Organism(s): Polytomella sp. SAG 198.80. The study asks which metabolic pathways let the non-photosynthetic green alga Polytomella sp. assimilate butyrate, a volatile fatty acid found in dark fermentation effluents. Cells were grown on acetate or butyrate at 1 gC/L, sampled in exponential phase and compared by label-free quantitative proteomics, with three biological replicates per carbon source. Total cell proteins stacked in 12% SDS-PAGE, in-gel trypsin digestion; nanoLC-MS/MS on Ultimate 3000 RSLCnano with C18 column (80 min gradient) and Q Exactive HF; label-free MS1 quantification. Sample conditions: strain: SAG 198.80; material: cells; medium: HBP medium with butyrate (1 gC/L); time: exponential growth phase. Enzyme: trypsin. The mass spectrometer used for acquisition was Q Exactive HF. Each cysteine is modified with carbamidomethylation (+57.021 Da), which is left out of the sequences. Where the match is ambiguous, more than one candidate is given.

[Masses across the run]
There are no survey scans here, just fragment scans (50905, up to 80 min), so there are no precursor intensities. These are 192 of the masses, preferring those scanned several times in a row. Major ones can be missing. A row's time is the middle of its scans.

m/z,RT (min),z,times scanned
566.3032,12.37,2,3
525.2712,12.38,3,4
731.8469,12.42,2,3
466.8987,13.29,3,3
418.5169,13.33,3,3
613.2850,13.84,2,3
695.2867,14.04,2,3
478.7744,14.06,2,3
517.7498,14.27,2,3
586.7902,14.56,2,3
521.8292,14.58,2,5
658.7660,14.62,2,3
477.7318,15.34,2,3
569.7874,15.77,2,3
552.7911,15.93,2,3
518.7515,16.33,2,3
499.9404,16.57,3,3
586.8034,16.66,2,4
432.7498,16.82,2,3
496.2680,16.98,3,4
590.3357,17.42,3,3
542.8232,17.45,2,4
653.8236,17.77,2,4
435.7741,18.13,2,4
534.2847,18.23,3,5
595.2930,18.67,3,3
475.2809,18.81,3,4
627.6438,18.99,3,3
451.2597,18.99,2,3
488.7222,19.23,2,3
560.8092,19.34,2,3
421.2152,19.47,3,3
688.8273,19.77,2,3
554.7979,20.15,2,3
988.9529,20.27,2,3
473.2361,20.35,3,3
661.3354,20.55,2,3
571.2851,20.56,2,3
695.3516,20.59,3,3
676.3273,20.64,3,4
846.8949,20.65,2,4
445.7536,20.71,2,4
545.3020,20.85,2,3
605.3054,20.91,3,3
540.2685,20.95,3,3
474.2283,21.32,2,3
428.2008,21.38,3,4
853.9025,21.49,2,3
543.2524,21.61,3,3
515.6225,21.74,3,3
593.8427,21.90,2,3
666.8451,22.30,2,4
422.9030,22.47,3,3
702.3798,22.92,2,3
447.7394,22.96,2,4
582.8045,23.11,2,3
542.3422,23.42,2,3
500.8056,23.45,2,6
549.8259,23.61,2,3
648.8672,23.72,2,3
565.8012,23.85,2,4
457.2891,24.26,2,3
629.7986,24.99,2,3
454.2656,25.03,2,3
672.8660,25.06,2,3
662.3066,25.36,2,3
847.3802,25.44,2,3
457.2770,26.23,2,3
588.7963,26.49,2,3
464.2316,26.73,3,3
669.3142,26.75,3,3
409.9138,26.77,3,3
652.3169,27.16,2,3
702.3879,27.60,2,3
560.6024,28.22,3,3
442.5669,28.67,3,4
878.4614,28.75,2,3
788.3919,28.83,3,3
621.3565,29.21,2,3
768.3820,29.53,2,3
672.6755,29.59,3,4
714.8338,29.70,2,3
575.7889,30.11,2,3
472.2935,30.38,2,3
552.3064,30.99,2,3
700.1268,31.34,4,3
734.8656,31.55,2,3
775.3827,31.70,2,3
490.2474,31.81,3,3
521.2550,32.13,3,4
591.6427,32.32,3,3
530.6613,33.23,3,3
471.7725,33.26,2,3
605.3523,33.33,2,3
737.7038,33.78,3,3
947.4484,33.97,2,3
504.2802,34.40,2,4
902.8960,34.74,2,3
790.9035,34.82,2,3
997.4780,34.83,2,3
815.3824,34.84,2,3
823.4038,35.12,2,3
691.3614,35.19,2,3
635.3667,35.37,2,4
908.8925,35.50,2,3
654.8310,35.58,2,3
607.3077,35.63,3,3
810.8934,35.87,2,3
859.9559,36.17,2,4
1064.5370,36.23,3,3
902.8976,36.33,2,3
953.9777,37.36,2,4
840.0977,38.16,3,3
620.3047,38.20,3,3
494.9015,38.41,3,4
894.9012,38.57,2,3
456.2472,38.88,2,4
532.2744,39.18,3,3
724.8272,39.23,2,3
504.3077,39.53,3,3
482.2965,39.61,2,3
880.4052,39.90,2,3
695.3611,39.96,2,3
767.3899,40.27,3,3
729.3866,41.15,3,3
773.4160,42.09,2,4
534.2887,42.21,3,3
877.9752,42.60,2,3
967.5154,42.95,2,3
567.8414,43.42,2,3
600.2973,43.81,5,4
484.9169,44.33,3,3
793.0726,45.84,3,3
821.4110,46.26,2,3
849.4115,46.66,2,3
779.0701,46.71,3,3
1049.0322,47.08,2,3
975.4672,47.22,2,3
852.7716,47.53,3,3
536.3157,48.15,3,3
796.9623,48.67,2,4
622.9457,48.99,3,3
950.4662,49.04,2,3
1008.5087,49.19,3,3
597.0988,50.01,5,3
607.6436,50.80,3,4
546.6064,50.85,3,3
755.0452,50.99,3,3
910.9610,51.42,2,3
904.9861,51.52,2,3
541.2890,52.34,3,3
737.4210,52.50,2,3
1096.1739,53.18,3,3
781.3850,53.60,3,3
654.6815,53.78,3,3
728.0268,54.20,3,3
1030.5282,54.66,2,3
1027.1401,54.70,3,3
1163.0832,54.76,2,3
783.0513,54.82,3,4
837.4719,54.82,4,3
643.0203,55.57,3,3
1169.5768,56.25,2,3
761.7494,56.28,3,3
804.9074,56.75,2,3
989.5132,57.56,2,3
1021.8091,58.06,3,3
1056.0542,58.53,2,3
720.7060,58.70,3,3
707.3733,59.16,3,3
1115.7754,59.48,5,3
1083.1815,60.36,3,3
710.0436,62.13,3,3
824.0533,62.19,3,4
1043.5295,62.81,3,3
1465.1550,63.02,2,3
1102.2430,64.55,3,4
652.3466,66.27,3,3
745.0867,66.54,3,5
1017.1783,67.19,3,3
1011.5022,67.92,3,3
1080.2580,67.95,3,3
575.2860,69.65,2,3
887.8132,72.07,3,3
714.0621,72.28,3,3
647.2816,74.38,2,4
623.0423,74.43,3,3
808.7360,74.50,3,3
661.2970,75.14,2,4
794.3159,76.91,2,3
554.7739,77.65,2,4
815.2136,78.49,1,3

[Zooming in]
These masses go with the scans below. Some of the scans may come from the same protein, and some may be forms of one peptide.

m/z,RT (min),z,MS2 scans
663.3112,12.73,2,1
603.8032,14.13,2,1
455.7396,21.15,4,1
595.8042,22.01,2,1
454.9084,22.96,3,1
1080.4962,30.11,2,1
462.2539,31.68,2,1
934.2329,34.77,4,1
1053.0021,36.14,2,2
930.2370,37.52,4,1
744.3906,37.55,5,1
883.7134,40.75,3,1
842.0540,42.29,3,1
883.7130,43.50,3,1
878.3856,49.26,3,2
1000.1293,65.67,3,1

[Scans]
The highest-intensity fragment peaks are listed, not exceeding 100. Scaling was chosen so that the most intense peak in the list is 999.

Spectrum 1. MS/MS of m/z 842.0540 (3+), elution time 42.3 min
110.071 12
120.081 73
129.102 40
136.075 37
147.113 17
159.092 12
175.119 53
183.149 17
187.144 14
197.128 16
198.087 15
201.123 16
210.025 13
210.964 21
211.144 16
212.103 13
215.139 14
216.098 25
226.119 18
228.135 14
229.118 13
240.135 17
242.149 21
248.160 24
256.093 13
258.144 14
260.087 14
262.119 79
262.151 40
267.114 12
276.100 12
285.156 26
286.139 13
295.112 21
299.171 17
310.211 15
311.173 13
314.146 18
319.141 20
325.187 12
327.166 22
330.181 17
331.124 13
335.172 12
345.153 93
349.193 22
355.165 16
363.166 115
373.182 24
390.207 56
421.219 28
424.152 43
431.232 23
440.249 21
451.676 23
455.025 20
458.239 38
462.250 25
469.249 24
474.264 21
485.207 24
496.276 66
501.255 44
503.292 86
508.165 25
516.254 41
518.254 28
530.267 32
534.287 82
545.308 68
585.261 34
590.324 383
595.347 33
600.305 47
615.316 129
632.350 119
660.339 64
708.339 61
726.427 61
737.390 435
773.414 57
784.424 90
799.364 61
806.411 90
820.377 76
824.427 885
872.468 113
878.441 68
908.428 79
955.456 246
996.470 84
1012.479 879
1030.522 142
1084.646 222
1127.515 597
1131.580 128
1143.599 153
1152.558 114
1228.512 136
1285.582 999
Explained peaks: 1285.582 is y12, 824.427 is y7, 1012.479 is y9, 1127.515 is y10, 737.390 is y6, 590.324 is y5, 955.456 is y8, 615.316 is b6-NH3, 363.166 is b3, 345.153 is b3-H2O, 806.411 is y7-H2O, 503.292 is y4, 262.119 is b2, 120.081 is imm(F), 390.207 is y3, 175.119 is y1, 262.151 is y2, 458.239 is b4-H2O, 216.098 is int(NT), 373.182 is y3-NH3, 242.149 is int(LQ), 240.135 is int(GIS-H2O), 197.128 is int(TI-H2O), 201.123 is int(IS), 198.087 is int(NT-H2O), 260.087 is int(SDG), 258.144 is int(GIS), 215.139 is int(TI), 187.144 is int(TI-CO), 331.124 is int(GTDG), 286.139 is int(DGI), 335.172 is a3, 276.100 is int(GMS)
Possible peptides:
1) FNTIGVSDGISM[Oxidation]GTDGMSFSLQSR via the M+1 peak	very strong

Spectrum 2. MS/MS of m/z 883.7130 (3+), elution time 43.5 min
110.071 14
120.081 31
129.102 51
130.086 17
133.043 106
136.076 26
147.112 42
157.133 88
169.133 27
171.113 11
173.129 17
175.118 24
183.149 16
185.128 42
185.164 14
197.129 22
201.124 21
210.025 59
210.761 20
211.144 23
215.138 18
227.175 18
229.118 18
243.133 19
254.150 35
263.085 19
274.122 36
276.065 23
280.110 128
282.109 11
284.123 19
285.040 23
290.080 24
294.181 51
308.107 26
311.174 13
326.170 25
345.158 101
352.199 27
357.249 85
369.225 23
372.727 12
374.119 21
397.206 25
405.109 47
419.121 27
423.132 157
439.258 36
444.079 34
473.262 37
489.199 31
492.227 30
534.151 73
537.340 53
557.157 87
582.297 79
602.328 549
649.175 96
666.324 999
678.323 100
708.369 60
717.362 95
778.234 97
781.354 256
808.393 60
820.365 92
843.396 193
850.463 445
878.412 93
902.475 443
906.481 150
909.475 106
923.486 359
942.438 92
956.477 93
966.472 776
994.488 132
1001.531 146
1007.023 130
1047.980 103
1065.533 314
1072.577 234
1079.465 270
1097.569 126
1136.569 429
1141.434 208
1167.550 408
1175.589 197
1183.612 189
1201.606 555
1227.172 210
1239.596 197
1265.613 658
Explained peaks: 666.324 is y5, 966.472 is y8, 1265.613 is y11, 602.328 is y5-CH4SO, 902.475 is y8-CH4SO, 1136.569 is y10, 1065.533 is y9, 1079.465 is y18^2+, 781.354 is y6, 1072.577 is y10-CH4SO, 423.132 is int(CFD), 133.043 is imm(C(cam)), 345.158 is b3, 157.133 is a2, 534.151 is int(DCEE), 294.181 is y2, 129.102 is y1-H2O, 405.109 is int(DCE), 185.128 is b2, 147.112 is y1, 120.081 is imm(F), 489.199 is int(EDMI), 492.227 is b4, 419.121 is int(CEE), 374.119 is int(EED), 130.086 is y1-NH3
Possible peptides:
1) ALCFDCEEDMIEAVGKDPM[Oxidation]QFK	very strong

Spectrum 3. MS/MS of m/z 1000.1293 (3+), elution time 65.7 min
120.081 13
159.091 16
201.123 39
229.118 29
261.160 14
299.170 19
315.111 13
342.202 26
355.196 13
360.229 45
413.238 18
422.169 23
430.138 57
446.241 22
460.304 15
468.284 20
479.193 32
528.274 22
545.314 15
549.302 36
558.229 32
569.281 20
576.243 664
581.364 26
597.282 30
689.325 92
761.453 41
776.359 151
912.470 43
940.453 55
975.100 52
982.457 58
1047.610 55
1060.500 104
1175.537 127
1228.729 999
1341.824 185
Explained peaks: 576.243 is y5, 776.359 is y7, 1175.537 is y11, 1060.500 is y10, 689.325 is y6, 430.138 is int(PGCD), 940.453 is b9-H2O, 201.123 is a2, 558.229 is y5-H2O, 479.193 is y4, 597.282 is b6-H2O, 229.118 is b2, 342.202 is b3, 422.169 is y3, 528.274 is b5, 413.238 is b4, 159.091 is imm(W), 315.111 is int(PGC), 355.196 is int(SLPG)
Possible peptides:
1) DIIADSIETVMSAQWYDGNISLPGCDK	strong

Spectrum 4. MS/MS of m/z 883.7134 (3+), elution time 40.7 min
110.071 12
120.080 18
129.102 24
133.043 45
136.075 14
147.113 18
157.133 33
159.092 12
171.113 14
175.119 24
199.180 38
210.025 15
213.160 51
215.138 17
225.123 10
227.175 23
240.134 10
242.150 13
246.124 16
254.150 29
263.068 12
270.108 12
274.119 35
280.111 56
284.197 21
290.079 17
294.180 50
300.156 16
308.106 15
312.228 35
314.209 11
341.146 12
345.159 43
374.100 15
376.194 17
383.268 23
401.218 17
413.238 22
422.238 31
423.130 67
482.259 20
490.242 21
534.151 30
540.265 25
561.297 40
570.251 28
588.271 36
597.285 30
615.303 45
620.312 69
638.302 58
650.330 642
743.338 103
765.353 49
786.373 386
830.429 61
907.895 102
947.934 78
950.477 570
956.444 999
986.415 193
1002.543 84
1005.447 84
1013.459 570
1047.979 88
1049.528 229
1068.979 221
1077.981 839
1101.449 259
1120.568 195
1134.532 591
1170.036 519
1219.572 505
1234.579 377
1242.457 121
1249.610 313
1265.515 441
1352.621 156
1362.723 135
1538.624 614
The same precursor as scan 2, but 3 min earlier. A modification may sit on another residue here, which would move the fragments between the two sites. The peaks in common include scan 2's b3, y1 and y2.
Explained peaks: 650.330 is y5, 950.477 is y8, 1249.610 is y11, 1049.528 is y9, 1120.568 is y10, 1362.723 is y12, 423.130 is int(CFD), 294.180 is y2, 765.353 is y6, 133.043 is imm(C(cam)), 345.159 is b3, 157.133 is a2, 422.238 is y3, 534.151 is int(DCEE), 129.102 is y1-H2O, 413.238 is int(IEAV), 120.080 is imm(F), 147.113 is y1, 300.156 is int(EAV)
Possible peptides:
1) ALCFDCEEDM[Oxidation]IEAVGKDPMQFK	very strong

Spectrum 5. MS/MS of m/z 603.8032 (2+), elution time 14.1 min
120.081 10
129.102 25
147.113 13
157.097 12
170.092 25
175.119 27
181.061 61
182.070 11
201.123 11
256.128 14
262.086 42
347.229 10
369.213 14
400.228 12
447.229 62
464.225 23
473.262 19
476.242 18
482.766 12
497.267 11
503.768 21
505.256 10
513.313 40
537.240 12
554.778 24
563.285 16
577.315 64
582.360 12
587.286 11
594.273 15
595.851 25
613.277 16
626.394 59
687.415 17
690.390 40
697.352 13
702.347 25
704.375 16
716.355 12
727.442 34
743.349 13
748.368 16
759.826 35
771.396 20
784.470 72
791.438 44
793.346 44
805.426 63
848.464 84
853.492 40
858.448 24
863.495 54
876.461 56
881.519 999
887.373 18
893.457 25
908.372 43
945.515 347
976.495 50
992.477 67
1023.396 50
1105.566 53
Explained peaks: 881.519 is y9-CH4SO, 945.515 is y9, 848.464 is y8, 784.470 is y8-CH4SO, 577.315 is y5, 626.394 is y6-CH4SO, 791.438 is y7, 262.086 is b2, 690.390 is y6, 513.313 is y5-CH4SO, 727.442 is y7-CH4SO, 175.119 is y1, 464.225 is y4, 473.262 is y9^2+, 256.128 is int(PGT), 369.213 is int(PGTI), 400.228 is y4-CH4SO
Possible peptides:
1) NM[Oxidation]PGTIIAM[Oxidation]AR	very strong
Likely interfering peptide: VGATATEEVTVK, 2+, precursor 602.82. Ions: 147.113 is y1, 157.097 is b2, 347.229 is y3, 805.426 is y7, 876.461 is y8, 1105.566 is y11

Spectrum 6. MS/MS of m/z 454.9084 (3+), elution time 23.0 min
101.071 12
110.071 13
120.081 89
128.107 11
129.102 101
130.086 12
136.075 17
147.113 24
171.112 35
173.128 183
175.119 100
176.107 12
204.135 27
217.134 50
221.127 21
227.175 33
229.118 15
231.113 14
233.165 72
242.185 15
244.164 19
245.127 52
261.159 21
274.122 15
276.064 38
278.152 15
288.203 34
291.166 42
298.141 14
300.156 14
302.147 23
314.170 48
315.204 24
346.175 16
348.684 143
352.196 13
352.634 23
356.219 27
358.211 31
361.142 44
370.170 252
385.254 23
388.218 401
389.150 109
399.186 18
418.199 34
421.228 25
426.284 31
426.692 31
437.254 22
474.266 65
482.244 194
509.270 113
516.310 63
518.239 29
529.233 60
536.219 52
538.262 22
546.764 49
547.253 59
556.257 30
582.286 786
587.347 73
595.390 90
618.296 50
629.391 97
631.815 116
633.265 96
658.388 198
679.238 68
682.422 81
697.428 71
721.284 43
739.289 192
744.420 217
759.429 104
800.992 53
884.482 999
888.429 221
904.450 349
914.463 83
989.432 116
Explained peaks: 388.218 is y4, 904.450 is y8, 744.420 is y7, 509.270 is y9^2+, 389.150 is int(LCD), 129.102 is y1-H2O, 629.391 is y6, 633.265 is int(PFLCD), 120.081 is imm(F), 516.310 is y5, 536.219 is int(FLCD), 291.166 is y3, 171.112 is a2, 358.211 is int(PFL), 518.239 is int(PFLC), 204.135 is y2, 315.204 is y6^2+, 147.113 is y1, 346.175 is b3, 130.086 is y1-NH3
Possible peptides:
1) TPFLCDLKPSGK	very strong

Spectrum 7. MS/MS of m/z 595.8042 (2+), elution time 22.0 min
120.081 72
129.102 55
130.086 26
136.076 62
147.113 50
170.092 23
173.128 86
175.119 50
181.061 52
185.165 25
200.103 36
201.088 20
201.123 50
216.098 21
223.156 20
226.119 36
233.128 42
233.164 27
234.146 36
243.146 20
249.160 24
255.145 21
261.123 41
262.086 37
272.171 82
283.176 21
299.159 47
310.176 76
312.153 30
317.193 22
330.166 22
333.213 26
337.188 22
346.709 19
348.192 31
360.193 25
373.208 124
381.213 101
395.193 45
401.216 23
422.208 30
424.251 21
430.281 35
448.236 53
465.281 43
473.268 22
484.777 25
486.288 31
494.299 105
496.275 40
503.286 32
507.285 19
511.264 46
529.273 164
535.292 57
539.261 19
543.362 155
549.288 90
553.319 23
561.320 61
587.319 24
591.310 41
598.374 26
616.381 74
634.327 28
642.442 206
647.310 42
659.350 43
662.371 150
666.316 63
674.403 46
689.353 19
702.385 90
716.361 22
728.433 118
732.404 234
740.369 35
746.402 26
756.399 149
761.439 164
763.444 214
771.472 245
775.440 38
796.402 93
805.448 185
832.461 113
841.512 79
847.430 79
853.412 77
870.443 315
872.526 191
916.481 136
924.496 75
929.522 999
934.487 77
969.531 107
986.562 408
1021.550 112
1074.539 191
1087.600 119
Relative to scan 5, the neutral mass is about 16.00 Da lighter. The peaks in common include scan 5's b2 and y1. Moved by the same mass: scan 5's y4 to 448.236, y5 to 561.320, y6 to 674.403, y7 to 775.440, y8 to 832.461.
Explained peaks: 929.522 is y9, 832.461 is y8, 796.402 is b8-H2O, 561.320 is y5, 448.236 is y4, 175.119 is y1, 674.403 is y6, 775.440 is y7, 262.086 is b2
Possible peptides:
1) NM[Oxidation]PGTIIAMAR	very strong

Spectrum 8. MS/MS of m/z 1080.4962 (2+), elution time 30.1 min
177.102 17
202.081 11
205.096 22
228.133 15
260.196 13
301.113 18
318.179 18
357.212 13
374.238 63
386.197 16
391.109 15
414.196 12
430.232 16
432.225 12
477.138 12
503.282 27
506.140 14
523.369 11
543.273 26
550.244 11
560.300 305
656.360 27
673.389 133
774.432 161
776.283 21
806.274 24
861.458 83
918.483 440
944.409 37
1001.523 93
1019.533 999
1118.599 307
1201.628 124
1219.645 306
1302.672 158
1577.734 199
Explained peaks: 1019.533 is y10, 918.483 is y9, 1118.599 is y11, 1219.645 is y12, 560.300 is y5, 1577.734 is y15-CH4SO, 774.432 is y7, 673.389 is y6, 1201.628 is y12-H2O, 1001.523 is y10-H2O, 861.458 is y8, 374.238 is y3, 503.282 is y4, 656.360 is y6-NH3, 543.273 is y5-NH3, 205.096 is b2, 301.113 is int(GEN), 318.179 is b3, 177.102 is a2, 228.133 is int(IN), 260.196 is y2, 357.212 is y3-NH3, 414.196 is int(IGEN), 432.225 is b4, 477.138 is int(NSDC), 202.081 is int(NS)
Possible peptides:
1) GFINSDCM[Oxidation]TVTGSTIGENLK	very strong

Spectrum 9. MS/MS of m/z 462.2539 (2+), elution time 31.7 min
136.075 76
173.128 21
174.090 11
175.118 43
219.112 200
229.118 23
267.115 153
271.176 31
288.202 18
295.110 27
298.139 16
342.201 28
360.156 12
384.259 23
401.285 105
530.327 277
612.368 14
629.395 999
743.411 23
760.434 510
Explained peaks: 629.395 is y5, 760.434 is y6, 530.327 is y4, 267.115 is a2, 401.285 is y3, 136.075 is imm(Y), 175.118 is y1, 271.176 is y2-NH3, 342.201 is int(VEL), 295.110 is b2, 229.118 is int(VE), 743.411 is y6-NH3, 384.259 is y3-NH3, 288.202 is y2, 612.368 is y5-NH3, 360.156 is int(MVE)
Possible peptides:
1) YMVELLR	very strong

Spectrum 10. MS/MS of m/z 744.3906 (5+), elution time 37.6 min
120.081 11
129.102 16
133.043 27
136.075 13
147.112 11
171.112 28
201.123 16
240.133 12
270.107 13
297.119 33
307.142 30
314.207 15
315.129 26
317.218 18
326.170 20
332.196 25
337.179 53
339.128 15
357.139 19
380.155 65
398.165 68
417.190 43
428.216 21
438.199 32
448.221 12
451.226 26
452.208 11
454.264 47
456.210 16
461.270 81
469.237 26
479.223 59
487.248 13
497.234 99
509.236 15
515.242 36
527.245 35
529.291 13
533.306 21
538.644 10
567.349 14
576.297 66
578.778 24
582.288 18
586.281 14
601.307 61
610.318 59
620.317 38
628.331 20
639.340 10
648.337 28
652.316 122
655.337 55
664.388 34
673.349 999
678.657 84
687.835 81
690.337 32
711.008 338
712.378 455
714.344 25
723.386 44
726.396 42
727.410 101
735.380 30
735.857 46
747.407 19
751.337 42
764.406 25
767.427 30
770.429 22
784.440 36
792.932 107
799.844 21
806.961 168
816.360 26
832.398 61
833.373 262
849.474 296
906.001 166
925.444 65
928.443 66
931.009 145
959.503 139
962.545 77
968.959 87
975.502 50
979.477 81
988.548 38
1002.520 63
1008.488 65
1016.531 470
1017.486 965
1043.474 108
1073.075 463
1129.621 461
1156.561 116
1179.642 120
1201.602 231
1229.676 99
Explained peaks: 673.349 is y7, 833.373 is y8, 806.961 is b15-NH3^2+, 1043.474 is y10-NH3, 497.234 is b5-H2O, 461.270 is y5, 398.165 is b4-H2O, 576.297 is y6, 928.443 is y9-H2O, 610.318 is b6-H2O, 655.337 is y7-H2O, 337.179 is y7^2+, 454.264 is int(PVEK), 417.190 is y8^2+, 515.242 is b5, 527.245 is int(PDGSVA), 297.119 is b3-H2O, 133.043 is imm(C(cam)), 816.360 is y8-NH3, 315.129 is b3, 326.170 is int(PVE), 628.331 is b6, 357.139 is int(PDGS), 317.218 is y3, 456.210 is int(PDGSV), 129.102 is y1-H2O, 201.123 is y2-NH3, 314.207 is int(TVI), 270.107 is int(PDG), 487.248 is a5, 136.075 is imm(Y), 448.221 is int(LYGN), 147.112 is y1
Possible peptides:
1) EGQTVILPVEKPIKPEGHLQMLYGNLCPDGSVAK	strong

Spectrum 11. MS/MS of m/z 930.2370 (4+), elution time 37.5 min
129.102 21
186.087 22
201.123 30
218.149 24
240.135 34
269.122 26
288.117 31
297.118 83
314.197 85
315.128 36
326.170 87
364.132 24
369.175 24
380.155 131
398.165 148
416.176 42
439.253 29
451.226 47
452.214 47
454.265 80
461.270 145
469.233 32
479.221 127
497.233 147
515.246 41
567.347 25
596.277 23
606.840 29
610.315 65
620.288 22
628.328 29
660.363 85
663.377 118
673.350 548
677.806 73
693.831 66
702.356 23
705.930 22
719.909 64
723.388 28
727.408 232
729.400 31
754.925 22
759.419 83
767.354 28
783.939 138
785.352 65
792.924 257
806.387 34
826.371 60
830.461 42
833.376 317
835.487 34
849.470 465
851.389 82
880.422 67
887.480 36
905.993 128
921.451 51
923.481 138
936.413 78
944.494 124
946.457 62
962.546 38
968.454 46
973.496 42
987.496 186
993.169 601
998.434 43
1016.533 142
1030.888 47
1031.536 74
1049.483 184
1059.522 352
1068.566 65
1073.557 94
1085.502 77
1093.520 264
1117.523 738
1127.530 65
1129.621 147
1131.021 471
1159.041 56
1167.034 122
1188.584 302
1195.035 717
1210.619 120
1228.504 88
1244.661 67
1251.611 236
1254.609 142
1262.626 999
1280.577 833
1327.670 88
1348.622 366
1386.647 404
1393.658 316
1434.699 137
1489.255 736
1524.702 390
The same neutral mass as scan 10, in a different charge state and at about the same time. Shared peaks include that scan's b3, b5, b6, y5, y7 and y8.
Explained peaks: 1262.626 is y23^2+, 1280.577 is y12, 1117.523 is y11, 1489.255 is y27^2+, 993.169 is y27^3+, 673.350 is y7, 1524.702 is y14, 833.376 is y8, 1393.658 is y13, 1093.520 is y20^2+, 398.165 is b4-H2O, 497.233 is b5-H2O, 461.270 is y5, 326.170 is int(PVE), 297.118 is b3-H2O, 454.265 is int(PVEK), 1068.566 is y29^3+, 610.315 is b6-H2O, 946.457 is y9, 1030.888 is y28^3+, 416.176 is b4, 515.246 is b5, 315.128 is b3, 201.123 is y2-NH3, 439.253 is int(LPVE), 628.328 is b6, 723.388 is b7-H2O, 218.149 is y2, 186.087 is int(GQ), 129.102 is y1-H2O
Possible peptides:
1) EGQTVILPVEKPIKPEGHLQMLYGNLCPDGSVAK	strong

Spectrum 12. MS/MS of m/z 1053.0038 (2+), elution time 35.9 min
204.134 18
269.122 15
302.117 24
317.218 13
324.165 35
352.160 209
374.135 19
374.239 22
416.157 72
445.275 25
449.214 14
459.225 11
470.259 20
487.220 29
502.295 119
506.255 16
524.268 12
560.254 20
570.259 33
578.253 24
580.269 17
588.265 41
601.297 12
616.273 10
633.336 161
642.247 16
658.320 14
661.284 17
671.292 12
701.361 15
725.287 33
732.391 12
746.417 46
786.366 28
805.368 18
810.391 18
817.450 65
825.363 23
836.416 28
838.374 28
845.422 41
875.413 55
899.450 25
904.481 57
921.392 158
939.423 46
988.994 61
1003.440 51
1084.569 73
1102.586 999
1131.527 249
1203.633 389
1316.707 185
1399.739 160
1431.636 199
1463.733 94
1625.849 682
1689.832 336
Explained peaks: 1102.586 is y12, 1625.849 is y17-CH4SO, 1203.633 is y13, 1689.832 is y17, 352.160 is b5-CH4SO, 1316.707 is y14, 633.336 is y7, 502.295 is y6, 1463.733 is y15, 1084.569 is y12-H2O, 416.157 is b5, 817.450 is y9, 904.481 is y10, 1003.440 is b10, 939.423 is b10-CH4SO, 746.417 is y8, 845.422 is y17^2+, 588.265 is int(PEM[Oxidation]LT), 725.287 is b8-CH4SO, 487.220 is int(PEM[Oxidation]L), 836.416 is y17-H2O^2+, 838.374 is b9-CH4SO, 445.275 is y5, 578.253 is b7-CH4SO, 302.117 is int(PGM[Oxidation]), 374.239 is y4, 470.259 is int(PTSAI), 374.135 is int(M[Oxidation]PE), 204.134 is y2, 642.247 is b7, 269.122 is b4, 449.214 is b6-CH4SO, 317.218 is y3, 732.391 is y15^2+, 601.297 is int(PTSAIM), 459.225 is int(M[Oxidation]LTP)
Possible peptides:
1) GGPGM[Oxidation]PEM[Oxidation]LTPTSAIMGAGLGK	very strong

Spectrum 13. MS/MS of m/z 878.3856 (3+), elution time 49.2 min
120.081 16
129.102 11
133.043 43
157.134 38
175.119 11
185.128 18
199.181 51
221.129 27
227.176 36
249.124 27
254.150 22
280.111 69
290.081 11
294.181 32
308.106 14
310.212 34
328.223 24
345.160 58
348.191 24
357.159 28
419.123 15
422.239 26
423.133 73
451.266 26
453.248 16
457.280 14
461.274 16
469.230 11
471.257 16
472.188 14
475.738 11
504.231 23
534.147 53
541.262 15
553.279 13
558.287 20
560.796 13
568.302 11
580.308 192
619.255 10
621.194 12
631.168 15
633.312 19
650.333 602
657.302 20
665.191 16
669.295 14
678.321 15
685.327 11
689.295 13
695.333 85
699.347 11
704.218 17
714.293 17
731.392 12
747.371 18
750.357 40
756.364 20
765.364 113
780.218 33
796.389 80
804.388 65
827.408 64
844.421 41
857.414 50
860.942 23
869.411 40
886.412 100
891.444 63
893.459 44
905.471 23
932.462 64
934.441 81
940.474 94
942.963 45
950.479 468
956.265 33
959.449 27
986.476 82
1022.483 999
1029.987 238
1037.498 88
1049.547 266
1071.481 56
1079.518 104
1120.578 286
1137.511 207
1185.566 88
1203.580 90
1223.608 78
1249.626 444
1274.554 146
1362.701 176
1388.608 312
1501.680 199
Against scan 2, this peptide measures about 15.98 Da lighter. Recurring here: that scan's b2, b3 and y2. Shifted by that mass: scan 2's y5 to 650.333, y6 to 765.364, y8 to 950.479, y9 to 1049.547, y10 to 1120.578.
Explained peaks: 650.333 is y5, 950.479 is y8, 1249.626 is y11, 1120.578 is y10, 1049.547 is y9, 1362.701 is y12, 765.364 is y6, 796.389 is y14-NH3^2+, 423.133 is int(CFD), 932.462 is y8-H2O, 345.160 is b3, 534.147 is int(DCEE), 893.459 is y7, 133.043 is imm(C(cam)), 869.411 is y15^2+, 157.134 is a2, 294.181 is y2, 357.159 is int(PMQ), 422.239 is y3, 504.231 is int(PMQF), 633.312 is y5-NH3, 747.371 is y13^2+, 185.128 is b2, 120.081 is imm(F), 419.123 is int(CEE), 472.188 is int(DPMQ), 560.796 is y10^2+, 553.279 is y4, 129.102 is y1-H2O, 475.738 is y8^2+
Possible peptides:
1) ALCFDCEEDMIEAVGKDPMQFK	very strong

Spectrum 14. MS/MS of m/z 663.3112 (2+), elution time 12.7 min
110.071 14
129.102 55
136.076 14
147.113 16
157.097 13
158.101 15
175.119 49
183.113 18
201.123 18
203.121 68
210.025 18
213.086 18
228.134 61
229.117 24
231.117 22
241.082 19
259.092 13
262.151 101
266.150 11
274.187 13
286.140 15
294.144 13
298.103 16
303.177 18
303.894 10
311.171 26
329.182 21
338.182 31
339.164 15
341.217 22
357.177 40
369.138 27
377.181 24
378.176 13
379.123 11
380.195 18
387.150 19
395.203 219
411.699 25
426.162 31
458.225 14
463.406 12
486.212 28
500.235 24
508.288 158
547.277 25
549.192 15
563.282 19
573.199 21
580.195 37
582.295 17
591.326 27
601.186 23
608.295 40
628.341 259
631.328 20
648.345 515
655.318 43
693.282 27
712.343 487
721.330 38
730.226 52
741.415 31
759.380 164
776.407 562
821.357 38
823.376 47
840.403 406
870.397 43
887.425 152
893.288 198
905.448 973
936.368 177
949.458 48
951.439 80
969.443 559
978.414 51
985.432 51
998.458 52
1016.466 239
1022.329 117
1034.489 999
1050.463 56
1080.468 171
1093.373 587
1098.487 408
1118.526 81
Explained peaks: 1034.489 is y9-CH4SO, 905.448 is y8-CH4SO, 776.407 is y7-CH4SO, 969.443 is y8, 648.345 is y6-CH4SO, 712.343 is y6, 1098.487 is y9, 840.403 is y7, 395.203 is y3, 1080.468 is y9-H2O, 508.288 is y4, 951.439 is y8-H2O, 228.134 is b3, 175.119 is y1, 823.376 is y7-NH3, 655.318 is y5, 357.177 is b4, 338.182 is y2, 369.138 is int(EEQ-H2O), 591.326 is y5-CH4SO, 329.182 is a4, 387.150 is int(EEQ), 286.140 is int(GVE), 339.164 is b4-H2O, 136.076 is imm(Y), 378.176 is y3-NH3
Possible peptides:
1) AGVEEQGM[Oxidation]IGYR	very strong

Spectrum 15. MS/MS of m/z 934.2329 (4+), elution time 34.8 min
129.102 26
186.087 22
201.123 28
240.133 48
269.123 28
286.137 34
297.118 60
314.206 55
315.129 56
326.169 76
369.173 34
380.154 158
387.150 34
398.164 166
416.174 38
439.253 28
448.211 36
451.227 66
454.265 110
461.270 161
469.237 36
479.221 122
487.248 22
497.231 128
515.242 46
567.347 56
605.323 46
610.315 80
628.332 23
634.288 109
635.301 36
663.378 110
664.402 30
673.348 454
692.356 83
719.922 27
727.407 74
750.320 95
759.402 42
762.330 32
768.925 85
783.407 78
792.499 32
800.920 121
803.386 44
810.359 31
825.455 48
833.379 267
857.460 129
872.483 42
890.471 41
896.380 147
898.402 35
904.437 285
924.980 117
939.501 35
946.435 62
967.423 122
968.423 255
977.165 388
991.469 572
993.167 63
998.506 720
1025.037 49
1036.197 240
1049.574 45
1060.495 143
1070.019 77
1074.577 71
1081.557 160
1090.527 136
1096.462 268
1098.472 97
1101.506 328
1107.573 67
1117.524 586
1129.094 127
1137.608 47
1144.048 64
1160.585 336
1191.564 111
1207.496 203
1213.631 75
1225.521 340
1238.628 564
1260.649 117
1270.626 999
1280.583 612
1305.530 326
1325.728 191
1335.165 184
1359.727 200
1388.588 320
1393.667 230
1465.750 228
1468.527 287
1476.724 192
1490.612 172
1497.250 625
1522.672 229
Against scan 11, the neutral mass is about 15.98 Da heavier. The peaks in common include scan 11's b5, b6, y5, y7, y8, y11, y12 and y13. Moved by the same mass, divided by the ion's charge: that scan's y20^2+ to 1101.506, y23^2+ to 1270.626, y27^2+ to 1497.250, y27^3+ to 998.506, y28^3+ to 1036.197.
Explained peaks: 1270.626 is y23^2+, 998.506 is y27^3+, 1497.250 is y27^2+, 1280.583 is y12, 1117.524 is y11, 1238.628 is y23-CH4SO^2+, 673.348 is y7, 1101.506 is y20^2+, 833.379 is y8, 1036.197 is y28^3+, 1393.667 is y13, 1522.672 is y14-H2O, 398.164 is b4-H2O, 461.270 is y5, 1060.495 is y10, 497.231 is b5-H2O, 454.265 is int(PVEK), 610.315 is b6-H2O, 326.169 is int(PVE), 297.118 is b3-H2O, 315.129 is b3, 314.206 is int(TVI), 515.242 is b5, 416.174 is b4, 762.330 is y14-NH3^2+, 664.402 is int(PVEKPI), 439.253 is int(LPVE), 201.123 is y2-NH3, 129.102 is y1-H2O, 628.332 is b6, 487.248 is a5
Possible peptides:
1) EGQTVILPVEKPIKPEGHLQM[Oxidation]LYGNLCPDGSVAK	strong

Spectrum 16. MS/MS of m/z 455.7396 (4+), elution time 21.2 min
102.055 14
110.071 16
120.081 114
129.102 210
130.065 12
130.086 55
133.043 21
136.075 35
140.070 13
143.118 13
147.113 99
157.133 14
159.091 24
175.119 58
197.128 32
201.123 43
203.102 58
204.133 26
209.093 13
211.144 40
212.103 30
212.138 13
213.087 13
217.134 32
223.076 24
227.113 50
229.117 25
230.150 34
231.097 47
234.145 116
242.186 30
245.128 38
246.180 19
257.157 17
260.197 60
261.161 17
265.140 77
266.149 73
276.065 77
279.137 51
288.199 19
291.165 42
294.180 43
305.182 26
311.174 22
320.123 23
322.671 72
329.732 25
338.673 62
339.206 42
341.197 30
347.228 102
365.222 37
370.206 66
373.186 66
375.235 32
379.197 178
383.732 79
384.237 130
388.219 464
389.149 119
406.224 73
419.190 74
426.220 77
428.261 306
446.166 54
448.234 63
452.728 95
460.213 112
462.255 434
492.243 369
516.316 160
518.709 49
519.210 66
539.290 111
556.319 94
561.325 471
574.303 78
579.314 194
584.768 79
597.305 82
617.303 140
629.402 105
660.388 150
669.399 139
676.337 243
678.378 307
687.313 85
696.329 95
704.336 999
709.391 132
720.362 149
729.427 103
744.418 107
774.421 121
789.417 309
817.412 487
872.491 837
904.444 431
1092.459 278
Relative to scan 6, the neutral mass is about 457.23 Da heavier. Recurring here: scan 6's y1, y2, y3, y4, y5, y6, y7 and y8.
Explained peaks: 817.412 is y14^2+, 388.219 is y4, 904.444 is y8, 129.102 is y1-H2O, 516.316 is y5, 120.081 is imm(F), 744.418 is y7, 629.402 is y6, 147.113 is y1, 452.728 is y8^2+, 574.303 is y15^3+, 370.206 is y4-H2O, 130.086 is y1-NH3, 291.165 is y3, 204.133 is y2, 133.043 is imm(C(cam))
Possible peptides:
1) VSDRTPFLCDLKPSGK	very strong

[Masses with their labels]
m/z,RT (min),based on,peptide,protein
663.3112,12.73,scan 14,AGVEEQGM[Oxidation]IGYR,dihydroxy-acid dehydratase (A0A7S0YG48)
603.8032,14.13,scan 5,NM[Oxidation]PGTIIAM[Oxidation]AR,dihydroxy-acid dehydratase (A0A7S0YG48)
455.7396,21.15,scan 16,VSDRTPFLCDLKPSGK,dihydroxy-acid dehydratase (A0A7S0YG48)
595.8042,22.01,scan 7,NM[Oxidation]PGTIIAMAR,dihydroxy-acid dehydratase (A0A7S0YG48)
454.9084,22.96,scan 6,TPFLCDLKPSGK,dihydroxy-acid dehydratase (A0A7S0YG48)
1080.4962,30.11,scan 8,GFINSDCM[Oxidation]TVTGSTIGENLK,dihydroxy-acid dehydratase (A0A7S0YG48)
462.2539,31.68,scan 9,YMVELLR,dihydroxy-acid dehydratase (A0A7S0YG48)
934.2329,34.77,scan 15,EGQTVILPVEKPIKPEGHLQM[Oxidation]LYGNLCPDGSVAK,dihydroxy-acid dehydratase (A0A7S0YG48)
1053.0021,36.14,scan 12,GGPGM[Oxidation]PEM[Oxidation]LTPTSAIMGAGLGK,dihydroxy-acid dehydratase (A0A7S0YG48)
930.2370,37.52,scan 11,EGQTVILPVEKPIKPEGHLQMLYGNLCPDGSVAK,dihydroxy-acid dehydratase (A0A7S0YG48)
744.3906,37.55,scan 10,EGQTVILPVEKPIKPEGHLQMLYGNLCPDGSVAK,dihydroxy-acid dehydratase (A0A7S0YG48)
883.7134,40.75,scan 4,ALCFDCEEDM[Oxidation]IEAVGKDPMQFK,dihydroxy-acid dehydratase (A0A7S0YG48)
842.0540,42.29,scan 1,FNTIGVSDGISM[Oxidation]GTDGMSFSLQSR via the M+1 peak,dihydroxy-acid dehydratase (A0A7S0YG48)
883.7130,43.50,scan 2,ALCFDCEEDMIEAVGKDPM[Oxidation]QFK,dihydroxy-acid dehydratase (A0A7S0YG48)
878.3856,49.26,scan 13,ALCFDCEEDMIEAVGKDPMQFK,dihydroxy-acid dehydratase (A0A7S0YG48)
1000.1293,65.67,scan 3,DIIADSIETVMSAQWYDGNISLPGCDK,dihydroxy-acid dehydratase (A0A7S0YG48)

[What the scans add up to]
- Scans 1, 2, 3, 4, 5, 6, 7, 8, 9, 10, 11, 12, 13, 14, 15 and 16: 11 peptides of dihydroxy-acid dehydratase (PPAR00522_LOCUS10829, A0A7S0YG48, Polytomella parva). These scans cover residues 104-177, 281-287, 340-355, 378-397, 404-437, 450-471 and 484-505 of its 601 residues.